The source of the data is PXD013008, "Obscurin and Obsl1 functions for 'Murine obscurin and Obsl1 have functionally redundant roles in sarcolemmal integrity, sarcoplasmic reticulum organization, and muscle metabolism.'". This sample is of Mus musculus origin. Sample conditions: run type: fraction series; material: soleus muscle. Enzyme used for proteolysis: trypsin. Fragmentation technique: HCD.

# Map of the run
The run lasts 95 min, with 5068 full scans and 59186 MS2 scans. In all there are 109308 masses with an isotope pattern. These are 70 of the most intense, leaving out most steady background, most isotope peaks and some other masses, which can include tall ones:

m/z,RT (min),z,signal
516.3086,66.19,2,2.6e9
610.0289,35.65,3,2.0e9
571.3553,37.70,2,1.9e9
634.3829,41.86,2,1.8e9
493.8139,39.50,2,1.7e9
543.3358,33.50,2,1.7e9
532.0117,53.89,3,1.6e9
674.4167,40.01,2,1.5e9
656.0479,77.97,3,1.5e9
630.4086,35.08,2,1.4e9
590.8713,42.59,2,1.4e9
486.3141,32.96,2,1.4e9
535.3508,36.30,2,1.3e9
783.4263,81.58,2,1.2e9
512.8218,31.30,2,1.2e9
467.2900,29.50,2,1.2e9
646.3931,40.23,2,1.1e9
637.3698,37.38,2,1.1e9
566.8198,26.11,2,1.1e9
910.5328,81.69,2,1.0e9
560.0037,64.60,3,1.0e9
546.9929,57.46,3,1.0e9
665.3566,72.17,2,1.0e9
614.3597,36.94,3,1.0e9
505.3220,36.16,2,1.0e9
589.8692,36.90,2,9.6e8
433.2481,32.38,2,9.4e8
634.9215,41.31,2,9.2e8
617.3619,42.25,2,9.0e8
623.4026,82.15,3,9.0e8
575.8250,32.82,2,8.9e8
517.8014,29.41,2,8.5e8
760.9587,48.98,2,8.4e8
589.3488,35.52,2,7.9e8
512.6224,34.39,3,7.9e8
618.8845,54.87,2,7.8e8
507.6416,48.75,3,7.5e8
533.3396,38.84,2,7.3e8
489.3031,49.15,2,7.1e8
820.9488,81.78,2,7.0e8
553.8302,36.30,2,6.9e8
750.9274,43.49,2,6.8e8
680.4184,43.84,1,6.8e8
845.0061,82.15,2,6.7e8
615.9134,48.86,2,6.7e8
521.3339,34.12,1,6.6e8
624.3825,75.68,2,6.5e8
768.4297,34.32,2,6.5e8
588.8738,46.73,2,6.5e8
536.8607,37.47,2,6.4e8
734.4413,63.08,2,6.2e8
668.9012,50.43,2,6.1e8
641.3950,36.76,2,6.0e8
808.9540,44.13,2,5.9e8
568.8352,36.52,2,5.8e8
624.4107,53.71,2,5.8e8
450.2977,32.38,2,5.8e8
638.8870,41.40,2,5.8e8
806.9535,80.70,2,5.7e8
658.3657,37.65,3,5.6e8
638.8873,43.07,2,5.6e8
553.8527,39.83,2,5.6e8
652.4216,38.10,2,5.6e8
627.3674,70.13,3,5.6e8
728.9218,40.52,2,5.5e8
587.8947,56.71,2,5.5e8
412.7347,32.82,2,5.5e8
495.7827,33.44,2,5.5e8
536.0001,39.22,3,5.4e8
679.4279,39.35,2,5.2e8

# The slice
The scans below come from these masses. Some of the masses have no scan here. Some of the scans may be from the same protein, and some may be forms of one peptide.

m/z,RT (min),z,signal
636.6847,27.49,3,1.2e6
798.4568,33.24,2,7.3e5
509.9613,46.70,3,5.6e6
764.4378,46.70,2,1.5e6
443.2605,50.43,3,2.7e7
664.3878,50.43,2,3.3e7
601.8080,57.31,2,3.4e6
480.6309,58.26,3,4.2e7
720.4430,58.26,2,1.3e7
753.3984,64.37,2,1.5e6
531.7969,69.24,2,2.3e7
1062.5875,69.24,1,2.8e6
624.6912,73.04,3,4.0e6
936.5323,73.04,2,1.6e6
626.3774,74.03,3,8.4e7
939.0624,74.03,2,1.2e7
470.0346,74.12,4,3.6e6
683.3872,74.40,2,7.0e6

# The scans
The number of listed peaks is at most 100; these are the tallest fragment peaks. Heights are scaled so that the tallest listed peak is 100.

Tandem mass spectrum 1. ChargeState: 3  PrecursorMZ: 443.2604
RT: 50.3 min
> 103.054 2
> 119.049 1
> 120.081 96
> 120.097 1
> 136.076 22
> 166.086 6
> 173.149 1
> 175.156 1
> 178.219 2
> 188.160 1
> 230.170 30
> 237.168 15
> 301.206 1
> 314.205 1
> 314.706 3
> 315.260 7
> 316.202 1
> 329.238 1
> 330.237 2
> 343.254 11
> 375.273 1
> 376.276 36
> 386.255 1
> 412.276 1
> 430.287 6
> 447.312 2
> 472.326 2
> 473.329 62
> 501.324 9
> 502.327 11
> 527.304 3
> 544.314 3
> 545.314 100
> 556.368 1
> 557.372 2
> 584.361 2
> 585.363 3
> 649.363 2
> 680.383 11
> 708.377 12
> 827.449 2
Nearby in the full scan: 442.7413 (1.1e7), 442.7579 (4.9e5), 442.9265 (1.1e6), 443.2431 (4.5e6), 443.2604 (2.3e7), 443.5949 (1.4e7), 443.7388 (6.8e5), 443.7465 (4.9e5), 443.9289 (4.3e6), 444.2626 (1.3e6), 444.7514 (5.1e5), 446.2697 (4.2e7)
Best hit: (+229.16)-LSDYFPK(+229.16), 99%
Protein: Cytochrome c1, heme protein, mitochondrial (Cyc1, Q9D0M3)
Fragment annotation:
immonium F: 120.08
immonium Y: 136.08
cleaved tag: 230.17
y(2)²⁺: 237.17
a(1): 315.26
b(1): 343.25
y(1): 376.28
b(2)-H2O: 412.28
b(2): 430.29
y(2): 473.33
b(3)-H2O: 527.30
b(3): 545.31
a(4): 680.38
b(4): 708.38

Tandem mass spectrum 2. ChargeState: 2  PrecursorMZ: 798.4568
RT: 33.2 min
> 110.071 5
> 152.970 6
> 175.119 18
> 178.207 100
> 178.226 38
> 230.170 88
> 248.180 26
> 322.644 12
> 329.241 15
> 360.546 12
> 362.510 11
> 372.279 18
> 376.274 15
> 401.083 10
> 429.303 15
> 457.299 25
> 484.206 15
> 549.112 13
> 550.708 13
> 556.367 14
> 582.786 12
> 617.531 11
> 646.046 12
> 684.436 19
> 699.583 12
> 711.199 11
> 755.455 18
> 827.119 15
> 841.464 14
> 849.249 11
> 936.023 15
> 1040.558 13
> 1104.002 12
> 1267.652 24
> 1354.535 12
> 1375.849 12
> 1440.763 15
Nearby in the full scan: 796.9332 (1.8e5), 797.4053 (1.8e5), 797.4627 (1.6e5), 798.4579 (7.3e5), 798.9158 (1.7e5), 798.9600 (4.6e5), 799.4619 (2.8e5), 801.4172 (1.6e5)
Best hit: (+229.16)-VGAVGAAPGTGSGPLR, 90%
Protein: E3 ubiquitin-protein ligase HECTD3 (Hectd3, Q3U487)
Fragment annotation:
y(1): 175.12
cleaved tag: 230.17
b(1): 329.24
a(3): 429.30
b(3): 457.30
b(4): 556.37
b(6): 684.44
b(7): 755.46
y(9): 841.46
y(12): 1040.56
y(15): 1267.65

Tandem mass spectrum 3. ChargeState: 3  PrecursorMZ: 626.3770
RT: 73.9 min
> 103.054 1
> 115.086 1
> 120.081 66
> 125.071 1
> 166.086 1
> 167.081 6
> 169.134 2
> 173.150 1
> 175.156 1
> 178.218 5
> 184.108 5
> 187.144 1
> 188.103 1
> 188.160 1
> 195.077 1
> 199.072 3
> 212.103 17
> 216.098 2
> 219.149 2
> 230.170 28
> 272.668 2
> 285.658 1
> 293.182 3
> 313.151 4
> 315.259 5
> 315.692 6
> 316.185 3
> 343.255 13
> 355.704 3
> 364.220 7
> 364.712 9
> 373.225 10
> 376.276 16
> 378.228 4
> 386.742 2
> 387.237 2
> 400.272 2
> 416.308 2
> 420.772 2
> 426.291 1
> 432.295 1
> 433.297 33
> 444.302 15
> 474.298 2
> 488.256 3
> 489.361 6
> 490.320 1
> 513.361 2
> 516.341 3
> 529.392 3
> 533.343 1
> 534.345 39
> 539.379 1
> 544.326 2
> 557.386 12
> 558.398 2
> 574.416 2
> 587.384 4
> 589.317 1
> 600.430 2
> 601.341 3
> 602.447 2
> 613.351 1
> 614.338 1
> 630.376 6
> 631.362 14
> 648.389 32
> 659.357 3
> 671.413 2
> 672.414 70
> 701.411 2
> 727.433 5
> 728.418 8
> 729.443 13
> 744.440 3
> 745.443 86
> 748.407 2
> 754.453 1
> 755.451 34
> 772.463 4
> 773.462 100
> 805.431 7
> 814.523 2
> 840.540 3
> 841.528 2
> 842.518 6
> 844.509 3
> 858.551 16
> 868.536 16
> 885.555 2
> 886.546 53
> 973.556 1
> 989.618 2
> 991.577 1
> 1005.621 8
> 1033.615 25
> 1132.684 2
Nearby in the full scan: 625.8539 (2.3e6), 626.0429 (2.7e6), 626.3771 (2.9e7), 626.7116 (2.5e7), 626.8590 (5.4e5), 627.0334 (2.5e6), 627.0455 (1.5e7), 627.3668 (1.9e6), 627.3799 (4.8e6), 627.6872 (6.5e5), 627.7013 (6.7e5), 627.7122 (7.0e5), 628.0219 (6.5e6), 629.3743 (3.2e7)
Best hit: (+229.16)-LTLDTIFVPNTGK(+229.16), 99%
Protein: Non-selective voltage-gated ion channel VDAC3 (Vdac3, Q60931)
Fragment annotation:
immonium F: 120.08
internal-PN-CO: 184.11
internal-NT-CO: 188.10
internal-PN: 212.10
internal-NT: 216.10
cleaved tag: 230.17
internal-PNT: 313.15
a(1): 315.26
y(4)-H2O²⁺: 315.69
y(4)-NH3²⁺: 316.19
b(1): 343.26
y(5)-H2O²⁺: 364.22
y(5)-NH3²⁺: 364.71
y(5)²⁺: 373.23
y(1): 376.28
a(2): 416.31
b(2)-H2O: 426.29
y(2): 433.30
b(2): 444.30
y(3)-H2O: 516.34
a(3): 529.39
y(3): 534.35
b(3)-H2O: 539.38
y(8)-NH3²⁺: 544.33
b(3): 557.39
y(4)-H2O: 630.38
y(4)-NH3: 631.36
y(4): 648.39
b(4): 672.41
y(5)-H2O: 727.43
y(5)-NH3: 728.42
y(5): 745.44
b(5)-H2O: 755.45
b(5): 773.46
y(6): 844.51
a(6): 858.55
b(6)-H2O: 868.54
b(6): 886.55
y(7): 991.58
a(7): 1005.62
b(7): 1033.62
b(8): 1132.68

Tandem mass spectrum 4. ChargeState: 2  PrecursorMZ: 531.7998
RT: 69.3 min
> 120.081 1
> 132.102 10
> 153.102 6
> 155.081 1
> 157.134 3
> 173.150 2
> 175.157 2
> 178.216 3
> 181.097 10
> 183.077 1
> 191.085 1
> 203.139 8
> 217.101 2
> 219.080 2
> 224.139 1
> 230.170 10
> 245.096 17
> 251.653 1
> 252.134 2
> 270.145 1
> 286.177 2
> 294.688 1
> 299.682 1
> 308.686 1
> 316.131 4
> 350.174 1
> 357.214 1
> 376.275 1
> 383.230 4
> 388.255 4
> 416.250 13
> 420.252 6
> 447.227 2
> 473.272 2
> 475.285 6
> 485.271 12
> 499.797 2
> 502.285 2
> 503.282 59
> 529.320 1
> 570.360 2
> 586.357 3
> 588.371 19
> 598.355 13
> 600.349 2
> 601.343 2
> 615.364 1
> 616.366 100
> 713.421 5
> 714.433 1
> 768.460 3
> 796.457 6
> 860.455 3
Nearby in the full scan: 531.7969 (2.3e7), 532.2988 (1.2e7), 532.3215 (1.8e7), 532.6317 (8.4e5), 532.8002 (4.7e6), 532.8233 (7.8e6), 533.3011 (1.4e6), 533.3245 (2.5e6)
Best hit: (+229.16)-WSLPM(+15.99)AL, 90%
Protein: Succinate dehydrogenase cytochrome b560 subunit, mitochondrial (Sdhc, Q9CZB0)
Fragment annotation:
y(1): 132.10
internal-M(+15.99)A-CO: 191.09
y(2): 203.14
internal-PM(+15.99)-CO: 217.10
internal-M(+15.99)A: 219.08
cleaved tag: 230.17
internal-PM(+15.99): 245.10
y(3)-CH4SO: 286.18
internal-PM(+15.99)A: 316.13
y(3): 350.17
y(4)-CH4SO: 383.23
a(1): 388.26
b(1): 416.25
y(4): 447.23
a(2): 475.29
b(2)-H2O: 485.27
precursor-CH4SO²⁺: 499.80
b(2): 503.28
a(3): 588.37
b(3)-H2O: 598.36
b(3): 616.37
b(4): 713.42
b(5)-CH4SO: 796.46
b(5): 860.46

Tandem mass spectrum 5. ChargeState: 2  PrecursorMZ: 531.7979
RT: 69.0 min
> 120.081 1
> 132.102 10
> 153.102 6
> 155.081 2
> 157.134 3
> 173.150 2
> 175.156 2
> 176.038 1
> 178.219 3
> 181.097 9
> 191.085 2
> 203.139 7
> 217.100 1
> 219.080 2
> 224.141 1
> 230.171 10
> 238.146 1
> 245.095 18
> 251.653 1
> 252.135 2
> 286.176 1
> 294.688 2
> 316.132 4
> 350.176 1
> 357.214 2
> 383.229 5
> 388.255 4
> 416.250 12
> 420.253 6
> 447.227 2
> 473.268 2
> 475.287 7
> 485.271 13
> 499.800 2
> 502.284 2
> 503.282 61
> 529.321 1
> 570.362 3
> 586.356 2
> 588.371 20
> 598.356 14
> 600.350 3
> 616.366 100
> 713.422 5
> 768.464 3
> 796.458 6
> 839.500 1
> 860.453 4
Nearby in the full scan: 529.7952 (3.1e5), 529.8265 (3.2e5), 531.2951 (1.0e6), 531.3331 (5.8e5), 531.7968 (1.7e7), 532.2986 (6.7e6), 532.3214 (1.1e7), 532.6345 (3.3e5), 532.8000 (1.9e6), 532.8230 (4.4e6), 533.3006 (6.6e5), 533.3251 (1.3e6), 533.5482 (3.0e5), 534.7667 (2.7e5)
Same precursor as scan 4 and at about the same time. The peaks in common include that scan's b(2), b(3), b(4), b(5), y(1), y(2), y(3) and y(4).
Best hit: (+229.16)-WSLPM(+15.99)AL, 99%
Protein: Succinate dehydrogenase cytochrome b560 subunit, mitochondrial (Sdhc, Q9CZB0)
Fragment annotation:
y(1): 132.10
internal-M(+15.99)A-CO: 191.09
y(2): 203.14
internal-PM(+15.99)-CO: 217.10
internal-M(+15.99)A: 219.08
cleaved tag: 230.17
internal-PM(+15.99): 245.10
y(3)-CH4SO: 286.18
internal-PM(+15.99)A: 316.13
y(3): 350.18
y(4)-CH4SO: 383.23
a(1): 388.26
b(1): 416.25
y(4): 447.23
a(2): 475.29
b(2)-H2O: 485.27
precursor-CH4SO²⁺: 499.80
b(2): 503.28
a(3): 588.37
b(3)-H2O: 598.36
b(3): 616.37
b(4): 713.42
b(5)-CH4SO: 796.46
b(5): 860.45

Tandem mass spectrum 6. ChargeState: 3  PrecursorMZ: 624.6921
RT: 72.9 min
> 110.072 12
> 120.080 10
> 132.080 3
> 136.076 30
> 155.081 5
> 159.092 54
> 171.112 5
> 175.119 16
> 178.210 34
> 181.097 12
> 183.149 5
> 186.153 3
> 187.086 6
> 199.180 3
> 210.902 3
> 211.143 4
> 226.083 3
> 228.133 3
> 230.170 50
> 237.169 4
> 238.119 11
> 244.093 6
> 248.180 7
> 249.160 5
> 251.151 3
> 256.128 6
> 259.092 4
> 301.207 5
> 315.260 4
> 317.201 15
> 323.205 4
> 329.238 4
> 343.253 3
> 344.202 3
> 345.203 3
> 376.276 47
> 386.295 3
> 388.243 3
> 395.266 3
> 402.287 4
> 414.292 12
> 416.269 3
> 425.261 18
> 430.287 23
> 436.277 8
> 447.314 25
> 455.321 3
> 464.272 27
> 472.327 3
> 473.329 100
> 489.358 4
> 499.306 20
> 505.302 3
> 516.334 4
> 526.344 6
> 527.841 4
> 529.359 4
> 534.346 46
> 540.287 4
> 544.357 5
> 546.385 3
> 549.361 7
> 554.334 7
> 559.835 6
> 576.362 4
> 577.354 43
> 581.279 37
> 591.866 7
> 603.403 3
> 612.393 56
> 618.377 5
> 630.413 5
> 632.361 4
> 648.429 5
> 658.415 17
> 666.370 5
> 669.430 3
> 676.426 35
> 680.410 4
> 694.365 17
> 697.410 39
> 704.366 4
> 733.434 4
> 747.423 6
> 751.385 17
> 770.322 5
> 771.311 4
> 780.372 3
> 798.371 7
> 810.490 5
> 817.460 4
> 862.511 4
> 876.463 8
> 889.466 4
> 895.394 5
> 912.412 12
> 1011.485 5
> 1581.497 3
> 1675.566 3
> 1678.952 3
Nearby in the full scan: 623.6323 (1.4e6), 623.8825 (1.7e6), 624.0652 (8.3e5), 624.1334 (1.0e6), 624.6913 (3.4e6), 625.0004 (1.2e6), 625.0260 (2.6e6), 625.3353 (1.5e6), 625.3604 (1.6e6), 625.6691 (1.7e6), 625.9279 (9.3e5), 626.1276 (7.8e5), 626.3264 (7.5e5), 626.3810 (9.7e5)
Best hit: (+229.16)-SLC(+47.98)LGPTLIYSAK(+229.16), 90%
Protein: Succinate dehydrogenase cytochrome b560 subunit, mitochondrial (Sdhc, Q9CZB0)
Fragment annotation:
immonium Y: 136.08
cleaved tag: 230.17
internal-GPT-H2O: 238.12
internal-GPT: 256.13
b(1): 317.20
y(1): 376.28
a(2): 402.29
b(2): 430.29
y(2): 447.31
y(3)-H2O: 516.33
y(3): 534.35
b(3): 581.28
a(4): 666.37
b(4): 694.37
y(4): 697.41
b(5): 751.39
y(5): 810.49

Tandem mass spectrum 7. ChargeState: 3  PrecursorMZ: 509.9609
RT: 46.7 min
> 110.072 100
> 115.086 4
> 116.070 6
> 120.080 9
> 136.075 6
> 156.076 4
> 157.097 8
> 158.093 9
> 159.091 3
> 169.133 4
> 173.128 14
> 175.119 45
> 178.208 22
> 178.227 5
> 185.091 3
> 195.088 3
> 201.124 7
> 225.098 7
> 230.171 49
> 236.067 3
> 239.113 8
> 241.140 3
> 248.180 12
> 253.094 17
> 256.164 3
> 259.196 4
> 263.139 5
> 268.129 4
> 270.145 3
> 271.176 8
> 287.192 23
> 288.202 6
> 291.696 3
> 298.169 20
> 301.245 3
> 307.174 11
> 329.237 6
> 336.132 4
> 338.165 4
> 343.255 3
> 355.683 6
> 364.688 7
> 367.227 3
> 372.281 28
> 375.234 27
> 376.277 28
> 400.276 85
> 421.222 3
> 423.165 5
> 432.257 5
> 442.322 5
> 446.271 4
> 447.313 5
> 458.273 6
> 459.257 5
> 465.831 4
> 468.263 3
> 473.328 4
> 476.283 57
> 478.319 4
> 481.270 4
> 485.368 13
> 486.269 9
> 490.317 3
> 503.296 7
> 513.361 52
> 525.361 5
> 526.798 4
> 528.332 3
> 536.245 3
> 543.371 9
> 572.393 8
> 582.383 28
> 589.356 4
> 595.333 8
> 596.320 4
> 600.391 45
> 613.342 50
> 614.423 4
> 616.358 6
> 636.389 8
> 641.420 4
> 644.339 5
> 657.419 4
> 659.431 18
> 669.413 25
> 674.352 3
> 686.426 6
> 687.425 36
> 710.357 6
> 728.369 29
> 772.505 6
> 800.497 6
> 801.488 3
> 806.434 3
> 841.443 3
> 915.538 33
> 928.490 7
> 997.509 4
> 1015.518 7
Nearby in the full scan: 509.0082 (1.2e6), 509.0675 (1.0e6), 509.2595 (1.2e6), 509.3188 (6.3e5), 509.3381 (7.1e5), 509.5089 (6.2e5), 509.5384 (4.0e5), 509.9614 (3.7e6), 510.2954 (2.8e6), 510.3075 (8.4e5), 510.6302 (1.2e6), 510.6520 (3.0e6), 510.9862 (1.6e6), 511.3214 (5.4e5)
Best hit: (+229.16)-GLLSSLDHTSIR, 99%
Protein: Cytochrome c1, heme protein, mitochondrial (Cyc1, Q9D0M3)
Fragment annotation:
immonium H: 110.07
y(1)-NH3: 158.09
internal-LS-CO: 173.13
y(1): 175.12
internal-LS: 201.12
internal-DH-CO: 225.10
cleaved tag: 230.17
internal-HT: 239.11
internal-DH: 253.09
a(1): 259.20
y(2)-NH3: 271.18
b(1): 287.19
y(2): 288.20
y(5)-H2O²⁺: 298.17
y(5)²⁺: 307.17
y(6)-H2O²⁺: 355.68
y(6)²⁺: 364.69
a(2): 372.28
y(3): 375.23
b(2): 400.28
y(4)-H2O: 458.27
y(4)-NH3: 459.26
y(4): 476.28
a(3): 485.37
b(3): 513.36
b(8)²⁺: 526.80
a(4): 572.39
b(4)-H2O: 582.38
y(5)-H2O: 595.33
y(5)-NH3: 596.32
b(4): 600.39
y(5): 613.34
a(5): 659.43
b(5)-H2O: 669.41
b(5): 687.43
y(6)-H2O: 710.36
y(6): 728.37
y(7): 841.44
b(7): 915.54
y(8): 928.49
y(9)-H2O: 997.51
y(9): 1015.52

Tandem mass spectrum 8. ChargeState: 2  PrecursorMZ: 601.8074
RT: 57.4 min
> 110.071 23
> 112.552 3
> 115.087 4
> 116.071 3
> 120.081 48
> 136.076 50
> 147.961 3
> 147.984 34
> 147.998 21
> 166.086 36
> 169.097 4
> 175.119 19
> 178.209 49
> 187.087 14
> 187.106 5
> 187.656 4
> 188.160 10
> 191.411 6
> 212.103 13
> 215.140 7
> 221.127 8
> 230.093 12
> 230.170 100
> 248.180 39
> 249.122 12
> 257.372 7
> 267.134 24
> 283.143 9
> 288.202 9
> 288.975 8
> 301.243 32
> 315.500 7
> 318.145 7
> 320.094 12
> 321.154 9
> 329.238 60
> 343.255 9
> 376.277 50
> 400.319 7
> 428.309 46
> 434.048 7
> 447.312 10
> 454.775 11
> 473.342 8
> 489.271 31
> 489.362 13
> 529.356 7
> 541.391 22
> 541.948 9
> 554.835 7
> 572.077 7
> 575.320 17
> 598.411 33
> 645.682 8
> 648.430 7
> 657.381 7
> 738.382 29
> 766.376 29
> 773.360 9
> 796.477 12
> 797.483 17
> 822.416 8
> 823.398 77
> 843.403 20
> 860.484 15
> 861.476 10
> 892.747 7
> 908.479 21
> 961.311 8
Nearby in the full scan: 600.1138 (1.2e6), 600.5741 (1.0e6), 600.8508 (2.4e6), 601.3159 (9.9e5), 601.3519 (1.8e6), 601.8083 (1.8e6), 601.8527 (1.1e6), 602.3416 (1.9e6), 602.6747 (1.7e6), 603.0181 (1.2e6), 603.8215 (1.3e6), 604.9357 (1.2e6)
Best hit: (+229.16)-VC(+57.02)NYGLTF, 99%
Protein: Non-selective voltage-gated ion channel VDAC3 (Vdac3, Q60931)
Fragment annotation:
immonium F: 120.08
immonium Y: 136.08
y(1): 166.09
cleaved tag: 230.17
y(2)-H2O: 249.12
y(2): 267.13
a(1): 301.24
b(1): 329.24
b(2): 489.27
a(3): 575.32
a(4): 738.38
b(4): 766.38
b(5): 823.40

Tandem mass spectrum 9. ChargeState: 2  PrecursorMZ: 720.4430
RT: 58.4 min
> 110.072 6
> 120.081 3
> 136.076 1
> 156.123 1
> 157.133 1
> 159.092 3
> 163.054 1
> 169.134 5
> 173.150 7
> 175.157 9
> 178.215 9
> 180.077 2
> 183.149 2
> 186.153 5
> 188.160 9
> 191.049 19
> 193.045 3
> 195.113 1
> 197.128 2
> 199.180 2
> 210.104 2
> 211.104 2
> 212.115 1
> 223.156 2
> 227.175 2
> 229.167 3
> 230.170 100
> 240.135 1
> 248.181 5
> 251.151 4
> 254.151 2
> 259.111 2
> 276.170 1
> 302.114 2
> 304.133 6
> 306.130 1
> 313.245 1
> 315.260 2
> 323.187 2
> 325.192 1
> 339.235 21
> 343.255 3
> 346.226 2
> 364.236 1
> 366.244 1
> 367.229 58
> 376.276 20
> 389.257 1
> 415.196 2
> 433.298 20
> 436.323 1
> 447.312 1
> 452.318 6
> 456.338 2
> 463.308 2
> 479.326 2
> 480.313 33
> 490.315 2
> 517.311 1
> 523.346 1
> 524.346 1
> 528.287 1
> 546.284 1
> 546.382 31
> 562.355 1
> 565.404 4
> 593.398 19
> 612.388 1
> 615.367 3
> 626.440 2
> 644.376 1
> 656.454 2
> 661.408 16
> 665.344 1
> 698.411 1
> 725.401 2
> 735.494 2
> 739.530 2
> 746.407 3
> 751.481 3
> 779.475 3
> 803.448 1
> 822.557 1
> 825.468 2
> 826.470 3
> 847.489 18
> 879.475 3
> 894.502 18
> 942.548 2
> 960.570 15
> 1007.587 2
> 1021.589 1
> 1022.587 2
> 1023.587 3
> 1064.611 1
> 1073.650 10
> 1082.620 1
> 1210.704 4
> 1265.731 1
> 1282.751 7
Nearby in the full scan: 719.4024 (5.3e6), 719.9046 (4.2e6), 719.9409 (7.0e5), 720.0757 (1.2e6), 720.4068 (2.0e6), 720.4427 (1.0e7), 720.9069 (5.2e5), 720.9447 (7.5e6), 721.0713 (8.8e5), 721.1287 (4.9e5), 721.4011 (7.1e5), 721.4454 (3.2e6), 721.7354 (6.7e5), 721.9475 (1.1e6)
Best hit: (+229.16)-HLLWDLGK(+229.16), 99%
Protein: Succinate dehydrogenase cytochrome b560 subunit, mitochondrial (Sdhc, Q9CZB0)
Fragment annotation:
immonium H: 110.07
immonium W: 159.09
internal-LL-CO: 199.18
internal-LL: 227.18
cleaved tag: 230.17
internal-WD: 302.11
a(1): 339.24
b(1): 367.23
y(1): 376.28
internal-LWD: 415.20
y(2): 433.30
a(2): 452.32
b(2): 480.31
y(3): 546.38
a(3): 565.40
b(3): 593.40
y(4)-NH3: 644.38
y(4): 661.41
a(4): 751.48
b(4): 779.48
y(5): 847.49
b(5): 894.50
y(6): 960.57
b(6): 1007.59
b(7): 1064.61
y(7): 1073.65

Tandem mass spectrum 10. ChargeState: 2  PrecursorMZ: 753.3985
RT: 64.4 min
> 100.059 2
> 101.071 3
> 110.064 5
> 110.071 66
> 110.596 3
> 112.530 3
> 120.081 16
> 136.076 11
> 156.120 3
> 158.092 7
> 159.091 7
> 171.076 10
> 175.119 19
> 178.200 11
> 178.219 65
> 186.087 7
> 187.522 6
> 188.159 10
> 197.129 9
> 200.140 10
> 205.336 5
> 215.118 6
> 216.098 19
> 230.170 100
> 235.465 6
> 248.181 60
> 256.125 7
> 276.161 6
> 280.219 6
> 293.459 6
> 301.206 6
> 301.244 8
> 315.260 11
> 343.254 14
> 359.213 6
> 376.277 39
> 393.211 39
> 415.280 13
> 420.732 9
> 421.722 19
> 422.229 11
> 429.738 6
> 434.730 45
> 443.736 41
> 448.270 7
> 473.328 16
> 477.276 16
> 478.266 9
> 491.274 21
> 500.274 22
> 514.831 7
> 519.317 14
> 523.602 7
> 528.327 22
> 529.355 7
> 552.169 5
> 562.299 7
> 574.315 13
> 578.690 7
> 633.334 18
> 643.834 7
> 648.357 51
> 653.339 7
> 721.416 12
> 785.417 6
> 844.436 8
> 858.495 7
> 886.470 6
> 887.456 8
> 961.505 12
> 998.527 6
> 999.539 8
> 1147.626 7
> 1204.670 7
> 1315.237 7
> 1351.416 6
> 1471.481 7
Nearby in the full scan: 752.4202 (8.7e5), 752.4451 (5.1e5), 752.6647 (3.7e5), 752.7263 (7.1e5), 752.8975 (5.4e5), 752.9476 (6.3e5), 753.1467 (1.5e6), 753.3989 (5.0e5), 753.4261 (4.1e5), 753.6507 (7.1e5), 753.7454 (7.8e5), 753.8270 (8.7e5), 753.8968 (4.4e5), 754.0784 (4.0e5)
Best hit: unidentified

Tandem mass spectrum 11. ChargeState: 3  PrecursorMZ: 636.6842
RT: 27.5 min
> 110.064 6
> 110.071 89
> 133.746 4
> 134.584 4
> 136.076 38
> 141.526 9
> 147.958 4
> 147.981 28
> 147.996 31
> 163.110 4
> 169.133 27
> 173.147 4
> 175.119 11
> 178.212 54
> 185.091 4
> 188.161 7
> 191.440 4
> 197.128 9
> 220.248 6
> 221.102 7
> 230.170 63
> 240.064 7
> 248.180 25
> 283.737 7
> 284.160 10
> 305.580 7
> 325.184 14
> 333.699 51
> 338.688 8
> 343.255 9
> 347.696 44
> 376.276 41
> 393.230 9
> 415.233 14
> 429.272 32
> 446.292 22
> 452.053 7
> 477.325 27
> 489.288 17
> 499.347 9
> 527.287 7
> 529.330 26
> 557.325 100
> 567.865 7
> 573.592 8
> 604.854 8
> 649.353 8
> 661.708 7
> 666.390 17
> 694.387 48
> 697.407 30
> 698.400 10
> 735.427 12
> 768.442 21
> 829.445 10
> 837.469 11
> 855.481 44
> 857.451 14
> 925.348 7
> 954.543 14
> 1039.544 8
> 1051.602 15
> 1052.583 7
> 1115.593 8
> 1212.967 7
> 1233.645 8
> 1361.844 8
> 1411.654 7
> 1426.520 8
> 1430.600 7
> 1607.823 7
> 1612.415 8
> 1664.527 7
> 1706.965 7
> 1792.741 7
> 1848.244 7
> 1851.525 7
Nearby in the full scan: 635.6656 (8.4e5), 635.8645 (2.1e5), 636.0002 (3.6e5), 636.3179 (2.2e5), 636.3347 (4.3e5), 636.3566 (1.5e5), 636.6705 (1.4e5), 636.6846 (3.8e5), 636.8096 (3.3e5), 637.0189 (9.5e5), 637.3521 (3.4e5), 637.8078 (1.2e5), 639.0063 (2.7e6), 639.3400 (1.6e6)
Best hit: (+229.16)-AQQHYPVSAGYTK(+229.16), 99%
Protein: Lipoprotein lipase (Lpl, P11152)
Fragment annotation:
immonium H: 110.07
immonium Y: 136.08
internal-PV-CO: 169.13
internal-PV: 197.13
cleaved tag: 230.17
internal-PVS: 284.16
b(4)-H2O²⁺: 338.69
b(4)²⁺: 347.70
y(1): 376.28
b(2): 429.27
y(2): 477.33
b(7)²⁺: 527.29
a(3): 529.33
b(3): 557.33
a(4): 666.39
b(4): 694.39
y(4): 697.41
y(5): 768.44
y(6)-H2O: 837.47
y(6): 855.48
b(5): 857.45
y(7): 954.54
y(8): 1051.60
y(12): 1607.82

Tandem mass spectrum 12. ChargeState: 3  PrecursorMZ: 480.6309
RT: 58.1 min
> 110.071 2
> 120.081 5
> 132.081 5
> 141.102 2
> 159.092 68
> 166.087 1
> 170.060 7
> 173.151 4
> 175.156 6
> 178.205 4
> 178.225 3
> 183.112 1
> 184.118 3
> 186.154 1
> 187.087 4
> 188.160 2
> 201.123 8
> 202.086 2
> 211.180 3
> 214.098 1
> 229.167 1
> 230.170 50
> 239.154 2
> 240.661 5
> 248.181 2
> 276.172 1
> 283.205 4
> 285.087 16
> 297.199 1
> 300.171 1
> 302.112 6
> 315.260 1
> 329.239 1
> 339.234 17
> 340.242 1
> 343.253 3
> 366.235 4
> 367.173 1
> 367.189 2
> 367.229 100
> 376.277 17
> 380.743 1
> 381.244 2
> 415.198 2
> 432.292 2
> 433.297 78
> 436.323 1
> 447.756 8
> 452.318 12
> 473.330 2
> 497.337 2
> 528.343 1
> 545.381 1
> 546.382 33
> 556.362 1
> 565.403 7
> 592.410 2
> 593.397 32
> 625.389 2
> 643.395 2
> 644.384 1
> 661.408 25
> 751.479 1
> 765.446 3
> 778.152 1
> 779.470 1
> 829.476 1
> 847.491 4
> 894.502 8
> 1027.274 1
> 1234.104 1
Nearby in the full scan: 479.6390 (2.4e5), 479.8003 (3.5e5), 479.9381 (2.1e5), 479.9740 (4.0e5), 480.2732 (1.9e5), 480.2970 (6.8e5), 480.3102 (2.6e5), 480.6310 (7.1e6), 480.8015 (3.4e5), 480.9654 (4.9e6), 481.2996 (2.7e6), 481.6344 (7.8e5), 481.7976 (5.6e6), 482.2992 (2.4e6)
Same neutral mass as scan 9, at another charge and at about the same time. The peaks in common include scan 9's b(3), b(4), b(5), y(1), y(2), y(3), y(4) and y(5).
Best hit: (+229.16)-HLLWDLGK(+229.16), 99%
Protein: Succinate dehydrogenase cytochrome b560 subunit, mitochondrial (Sdhc, Q9CZB0)
Fragment annotation:
immonium H: 110.07
immonium W: 159.09
b(1)²⁺: 184.12
cleaved tag: 230.17
b(2)²⁺: 240.66
b(3)²⁺: 297.20
internal-LW: 300.17
internal-WD: 302.11
a(1): 339.23
b(1): 367.23
y(1): 376.28
internal-LWD: 415.20
y(2): 433.30
b(5)²⁺: 447.76
a(2): 452.32
y(3): 546.38
a(3): 565.40
b(3): 593.40
y(4)-H2O: 643.40
y(4)-NH3: 644.38
y(4): 661.41
a(4): 751.48
b(4): 779.47
y(5)-H2O: 829.48
y(5): 847.49
b(5): 894.50

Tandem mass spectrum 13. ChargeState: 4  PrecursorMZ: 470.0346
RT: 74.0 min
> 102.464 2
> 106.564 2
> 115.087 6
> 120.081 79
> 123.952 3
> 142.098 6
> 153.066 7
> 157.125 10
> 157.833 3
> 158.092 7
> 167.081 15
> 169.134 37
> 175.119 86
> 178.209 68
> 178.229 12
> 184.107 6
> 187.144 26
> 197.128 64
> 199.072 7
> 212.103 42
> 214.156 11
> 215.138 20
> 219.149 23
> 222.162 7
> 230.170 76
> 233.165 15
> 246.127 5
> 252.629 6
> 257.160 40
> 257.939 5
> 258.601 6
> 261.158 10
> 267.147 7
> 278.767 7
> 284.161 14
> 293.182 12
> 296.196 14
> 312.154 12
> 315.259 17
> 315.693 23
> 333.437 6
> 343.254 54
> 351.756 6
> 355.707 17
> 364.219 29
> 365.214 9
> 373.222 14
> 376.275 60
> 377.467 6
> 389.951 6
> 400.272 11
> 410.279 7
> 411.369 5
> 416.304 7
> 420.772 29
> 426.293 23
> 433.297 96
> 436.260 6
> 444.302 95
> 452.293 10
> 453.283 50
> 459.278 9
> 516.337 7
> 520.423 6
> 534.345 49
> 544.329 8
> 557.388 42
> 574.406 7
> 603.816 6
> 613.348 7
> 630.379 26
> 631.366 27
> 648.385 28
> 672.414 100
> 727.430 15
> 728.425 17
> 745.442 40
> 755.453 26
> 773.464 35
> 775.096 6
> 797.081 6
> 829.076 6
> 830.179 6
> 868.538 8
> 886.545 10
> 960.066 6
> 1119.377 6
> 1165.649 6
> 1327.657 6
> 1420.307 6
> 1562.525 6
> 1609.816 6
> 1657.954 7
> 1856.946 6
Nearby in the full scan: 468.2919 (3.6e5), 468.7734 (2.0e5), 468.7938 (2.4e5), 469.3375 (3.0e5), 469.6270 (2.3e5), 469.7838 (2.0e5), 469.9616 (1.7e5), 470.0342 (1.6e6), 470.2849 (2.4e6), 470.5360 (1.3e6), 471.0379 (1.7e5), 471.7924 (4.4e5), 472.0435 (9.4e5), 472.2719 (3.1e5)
Same neutral mass as scan 3, in a different charge state and at about the same time. The peaks in common include that scan's b(5), b(6), y(1), y(2), y(3), y(4), y(5) and y(5)²⁺.
Best hit: (+229.16)-LTLDTIFVPNTGK(+229.16), 99%
Protein: Non-selective voltage-gated ion channel VDAC3 (Vdac3, Q60931)
Fragment annotation:
immonium F: 120.08
internal-VP-CO: 169.13
internal-PN-CO: 184.11
internal-TL-CO: 187.14
internal-VP: 197.13
internal-PN: 212.10
internal-TL: 215.14
cleaved tag: 230.17
internal-IF-CO: 233.17
internal-IF: 261.16
a(1): 315.26
y(4)-H2O²⁺: 315.69
b(1): 343.25
y(5)-H2O²⁺: 364.22
y(5)²⁺: 373.22
y(1): 376.28
a(2): 416.30
b(2)-H2O: 426.29
y(2): 433.30
b(2): 444.30
y(3)-H2O: 516.34
y(3): 534.35
b(3): 557.39
y(4)-H2O: 630.38
y(4)-NH3: 631.37
y(4): 648.39
b(4): 672.41
y(5)-H2O: 727.43
y(5): 745.44
b(5)-H2O: 755.45
b(5): 773.46
b(6)-H2O: 868.54
b(6): 886.55

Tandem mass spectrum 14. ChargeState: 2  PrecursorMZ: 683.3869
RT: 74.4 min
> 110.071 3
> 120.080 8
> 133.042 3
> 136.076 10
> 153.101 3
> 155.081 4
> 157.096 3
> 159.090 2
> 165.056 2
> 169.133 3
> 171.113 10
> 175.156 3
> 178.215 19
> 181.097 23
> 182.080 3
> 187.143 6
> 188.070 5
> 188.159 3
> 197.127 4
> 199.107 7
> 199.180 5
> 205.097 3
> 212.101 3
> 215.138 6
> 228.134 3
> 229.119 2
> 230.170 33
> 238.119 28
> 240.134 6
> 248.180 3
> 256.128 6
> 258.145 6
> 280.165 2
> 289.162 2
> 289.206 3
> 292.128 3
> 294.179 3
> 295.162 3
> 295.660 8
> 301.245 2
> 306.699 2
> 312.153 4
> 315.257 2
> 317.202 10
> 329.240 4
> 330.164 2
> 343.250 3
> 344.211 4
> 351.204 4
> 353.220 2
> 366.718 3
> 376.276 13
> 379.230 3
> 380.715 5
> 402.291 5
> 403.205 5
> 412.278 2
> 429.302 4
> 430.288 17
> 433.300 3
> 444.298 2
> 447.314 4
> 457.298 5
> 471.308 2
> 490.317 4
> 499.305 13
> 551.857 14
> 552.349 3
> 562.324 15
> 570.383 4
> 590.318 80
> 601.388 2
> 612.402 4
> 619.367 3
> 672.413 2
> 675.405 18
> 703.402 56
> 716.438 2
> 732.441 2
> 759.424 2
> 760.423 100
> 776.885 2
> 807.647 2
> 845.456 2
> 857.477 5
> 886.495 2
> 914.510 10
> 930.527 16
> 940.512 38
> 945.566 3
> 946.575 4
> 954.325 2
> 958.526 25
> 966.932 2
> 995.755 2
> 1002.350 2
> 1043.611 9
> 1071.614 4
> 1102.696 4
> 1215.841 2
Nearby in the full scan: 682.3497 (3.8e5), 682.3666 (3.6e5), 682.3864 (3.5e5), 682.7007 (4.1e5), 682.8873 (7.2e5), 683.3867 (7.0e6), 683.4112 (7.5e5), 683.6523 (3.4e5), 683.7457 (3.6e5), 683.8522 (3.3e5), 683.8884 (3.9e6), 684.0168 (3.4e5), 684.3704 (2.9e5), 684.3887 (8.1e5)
Best hit: (+229.16)-SLC(+57.02)LGPTLIY, 99%
Protein: Succinate dehydrogenase cytochrome b560 subunit, mitochondrial (Sdhc, Q9CZB0)
Fragment annotation:
immonium C(cam): 133.04
immonium Y: 136.08
internal-GP: 155.08
internal-LG: 171.11
internal-PT-H2O: 181.10
y(1): 182.08
internal-TL-CO: 187.14
internal-TL-H2O: 197.13
internal-PT: 199.11
internal-TL: 215.14
cleaved tag: 230.17
internal-GPT-H2O: 238.12
internal-GPT: 256.13
a(1): 289.21
y(2): 295.16
b(1): 317.20
a(2): 402.29
b(2)-H2O: 412.28
b(2): 430.29
a(3): 562.32
b(3): 590.32
a(4): 675.41
b(4): 703.40
b(5): 760.42
b(6): 857.48
a(7): 930.53
b(7)-H2O: 940.51
b(7): 958.53
a(8): 1043.61
b(8): 1071.61

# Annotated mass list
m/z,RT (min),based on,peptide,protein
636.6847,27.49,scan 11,(+229.16)-AQQHYPVSAGYTK(+229.16),Lpl
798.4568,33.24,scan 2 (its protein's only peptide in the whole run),(+229.16)-VGAVGAAPGTGSGPLR,Hectd3 (rests on one peptide)
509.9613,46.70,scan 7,(+229.16)-GLLSSLDHTSIR,Cyc1
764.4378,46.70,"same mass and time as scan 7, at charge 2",(+229.16)-GLLSSLDHTSIR,Cyc1
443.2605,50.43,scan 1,(+229.16)-LSDYFPK(+229.16),Cyc1
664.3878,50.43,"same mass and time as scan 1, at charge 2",(+229.16)-LSDYFPK(+229.16),Cyc1
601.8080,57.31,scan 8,(+229.16)-VC(+57.02)NYGLTF,Vdac3
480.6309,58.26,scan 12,(+229.16)-HLLWDLGK(+229.16),Sdhc
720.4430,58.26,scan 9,(+229.16)-HLLWDLGK(+229.16),Sdhc
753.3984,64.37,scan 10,not assigned,-
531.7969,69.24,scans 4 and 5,(+229.16)-WSLPM(+15.99)AL,Sdhc
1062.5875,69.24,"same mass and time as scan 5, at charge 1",(+229.16)-WSLPM(+15.99)AL,Sdhc
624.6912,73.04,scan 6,(+229.16)-SLC(+47.98)LGPTLIYSAK(+229.16),Sdhc
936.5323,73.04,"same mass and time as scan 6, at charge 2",(+229.16)-SLC(+47.98)LGPTLIYSAK(+229.16),Sdhc
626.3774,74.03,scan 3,(+229.16)-LTLDTIFVPNTGK(+229.16),Vdac3
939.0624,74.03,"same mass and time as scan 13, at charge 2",(+229.16)-LTLDTIFVPNTGK(+229.16),Vdac3
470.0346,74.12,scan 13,(+229.16)-LTLDTIFVPNTGK(+229.16),Vdac3
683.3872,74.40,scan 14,(+229.16)-SLC(+57.02)LGPTLIY,Sdhc

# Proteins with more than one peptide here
- Scans 1 and 7: 2 peptides of Cytochrome c1, heme protein, mitochondrial (Cyc1, Q9D0M3). These scans cover residues 100-111 and 171-177 of its 325 residues.
- Scans 3, 8 and 13: 2 peptides of Non-selective voltage-gated ion channel VDAC3 (Vdac3, Q60931). These scans cover residues 64-71 and 97-109 of its 283 residues.
- Scans 4, 5, 6, 9, 12 and 14: 4 peptides of Succinate dehydrogenase cytochrome b560 subunit, mitochondrial (Sdhc, Q9CZB0). These scans cover residues 61-67, 105-117 and 134-141 of its 169 residues.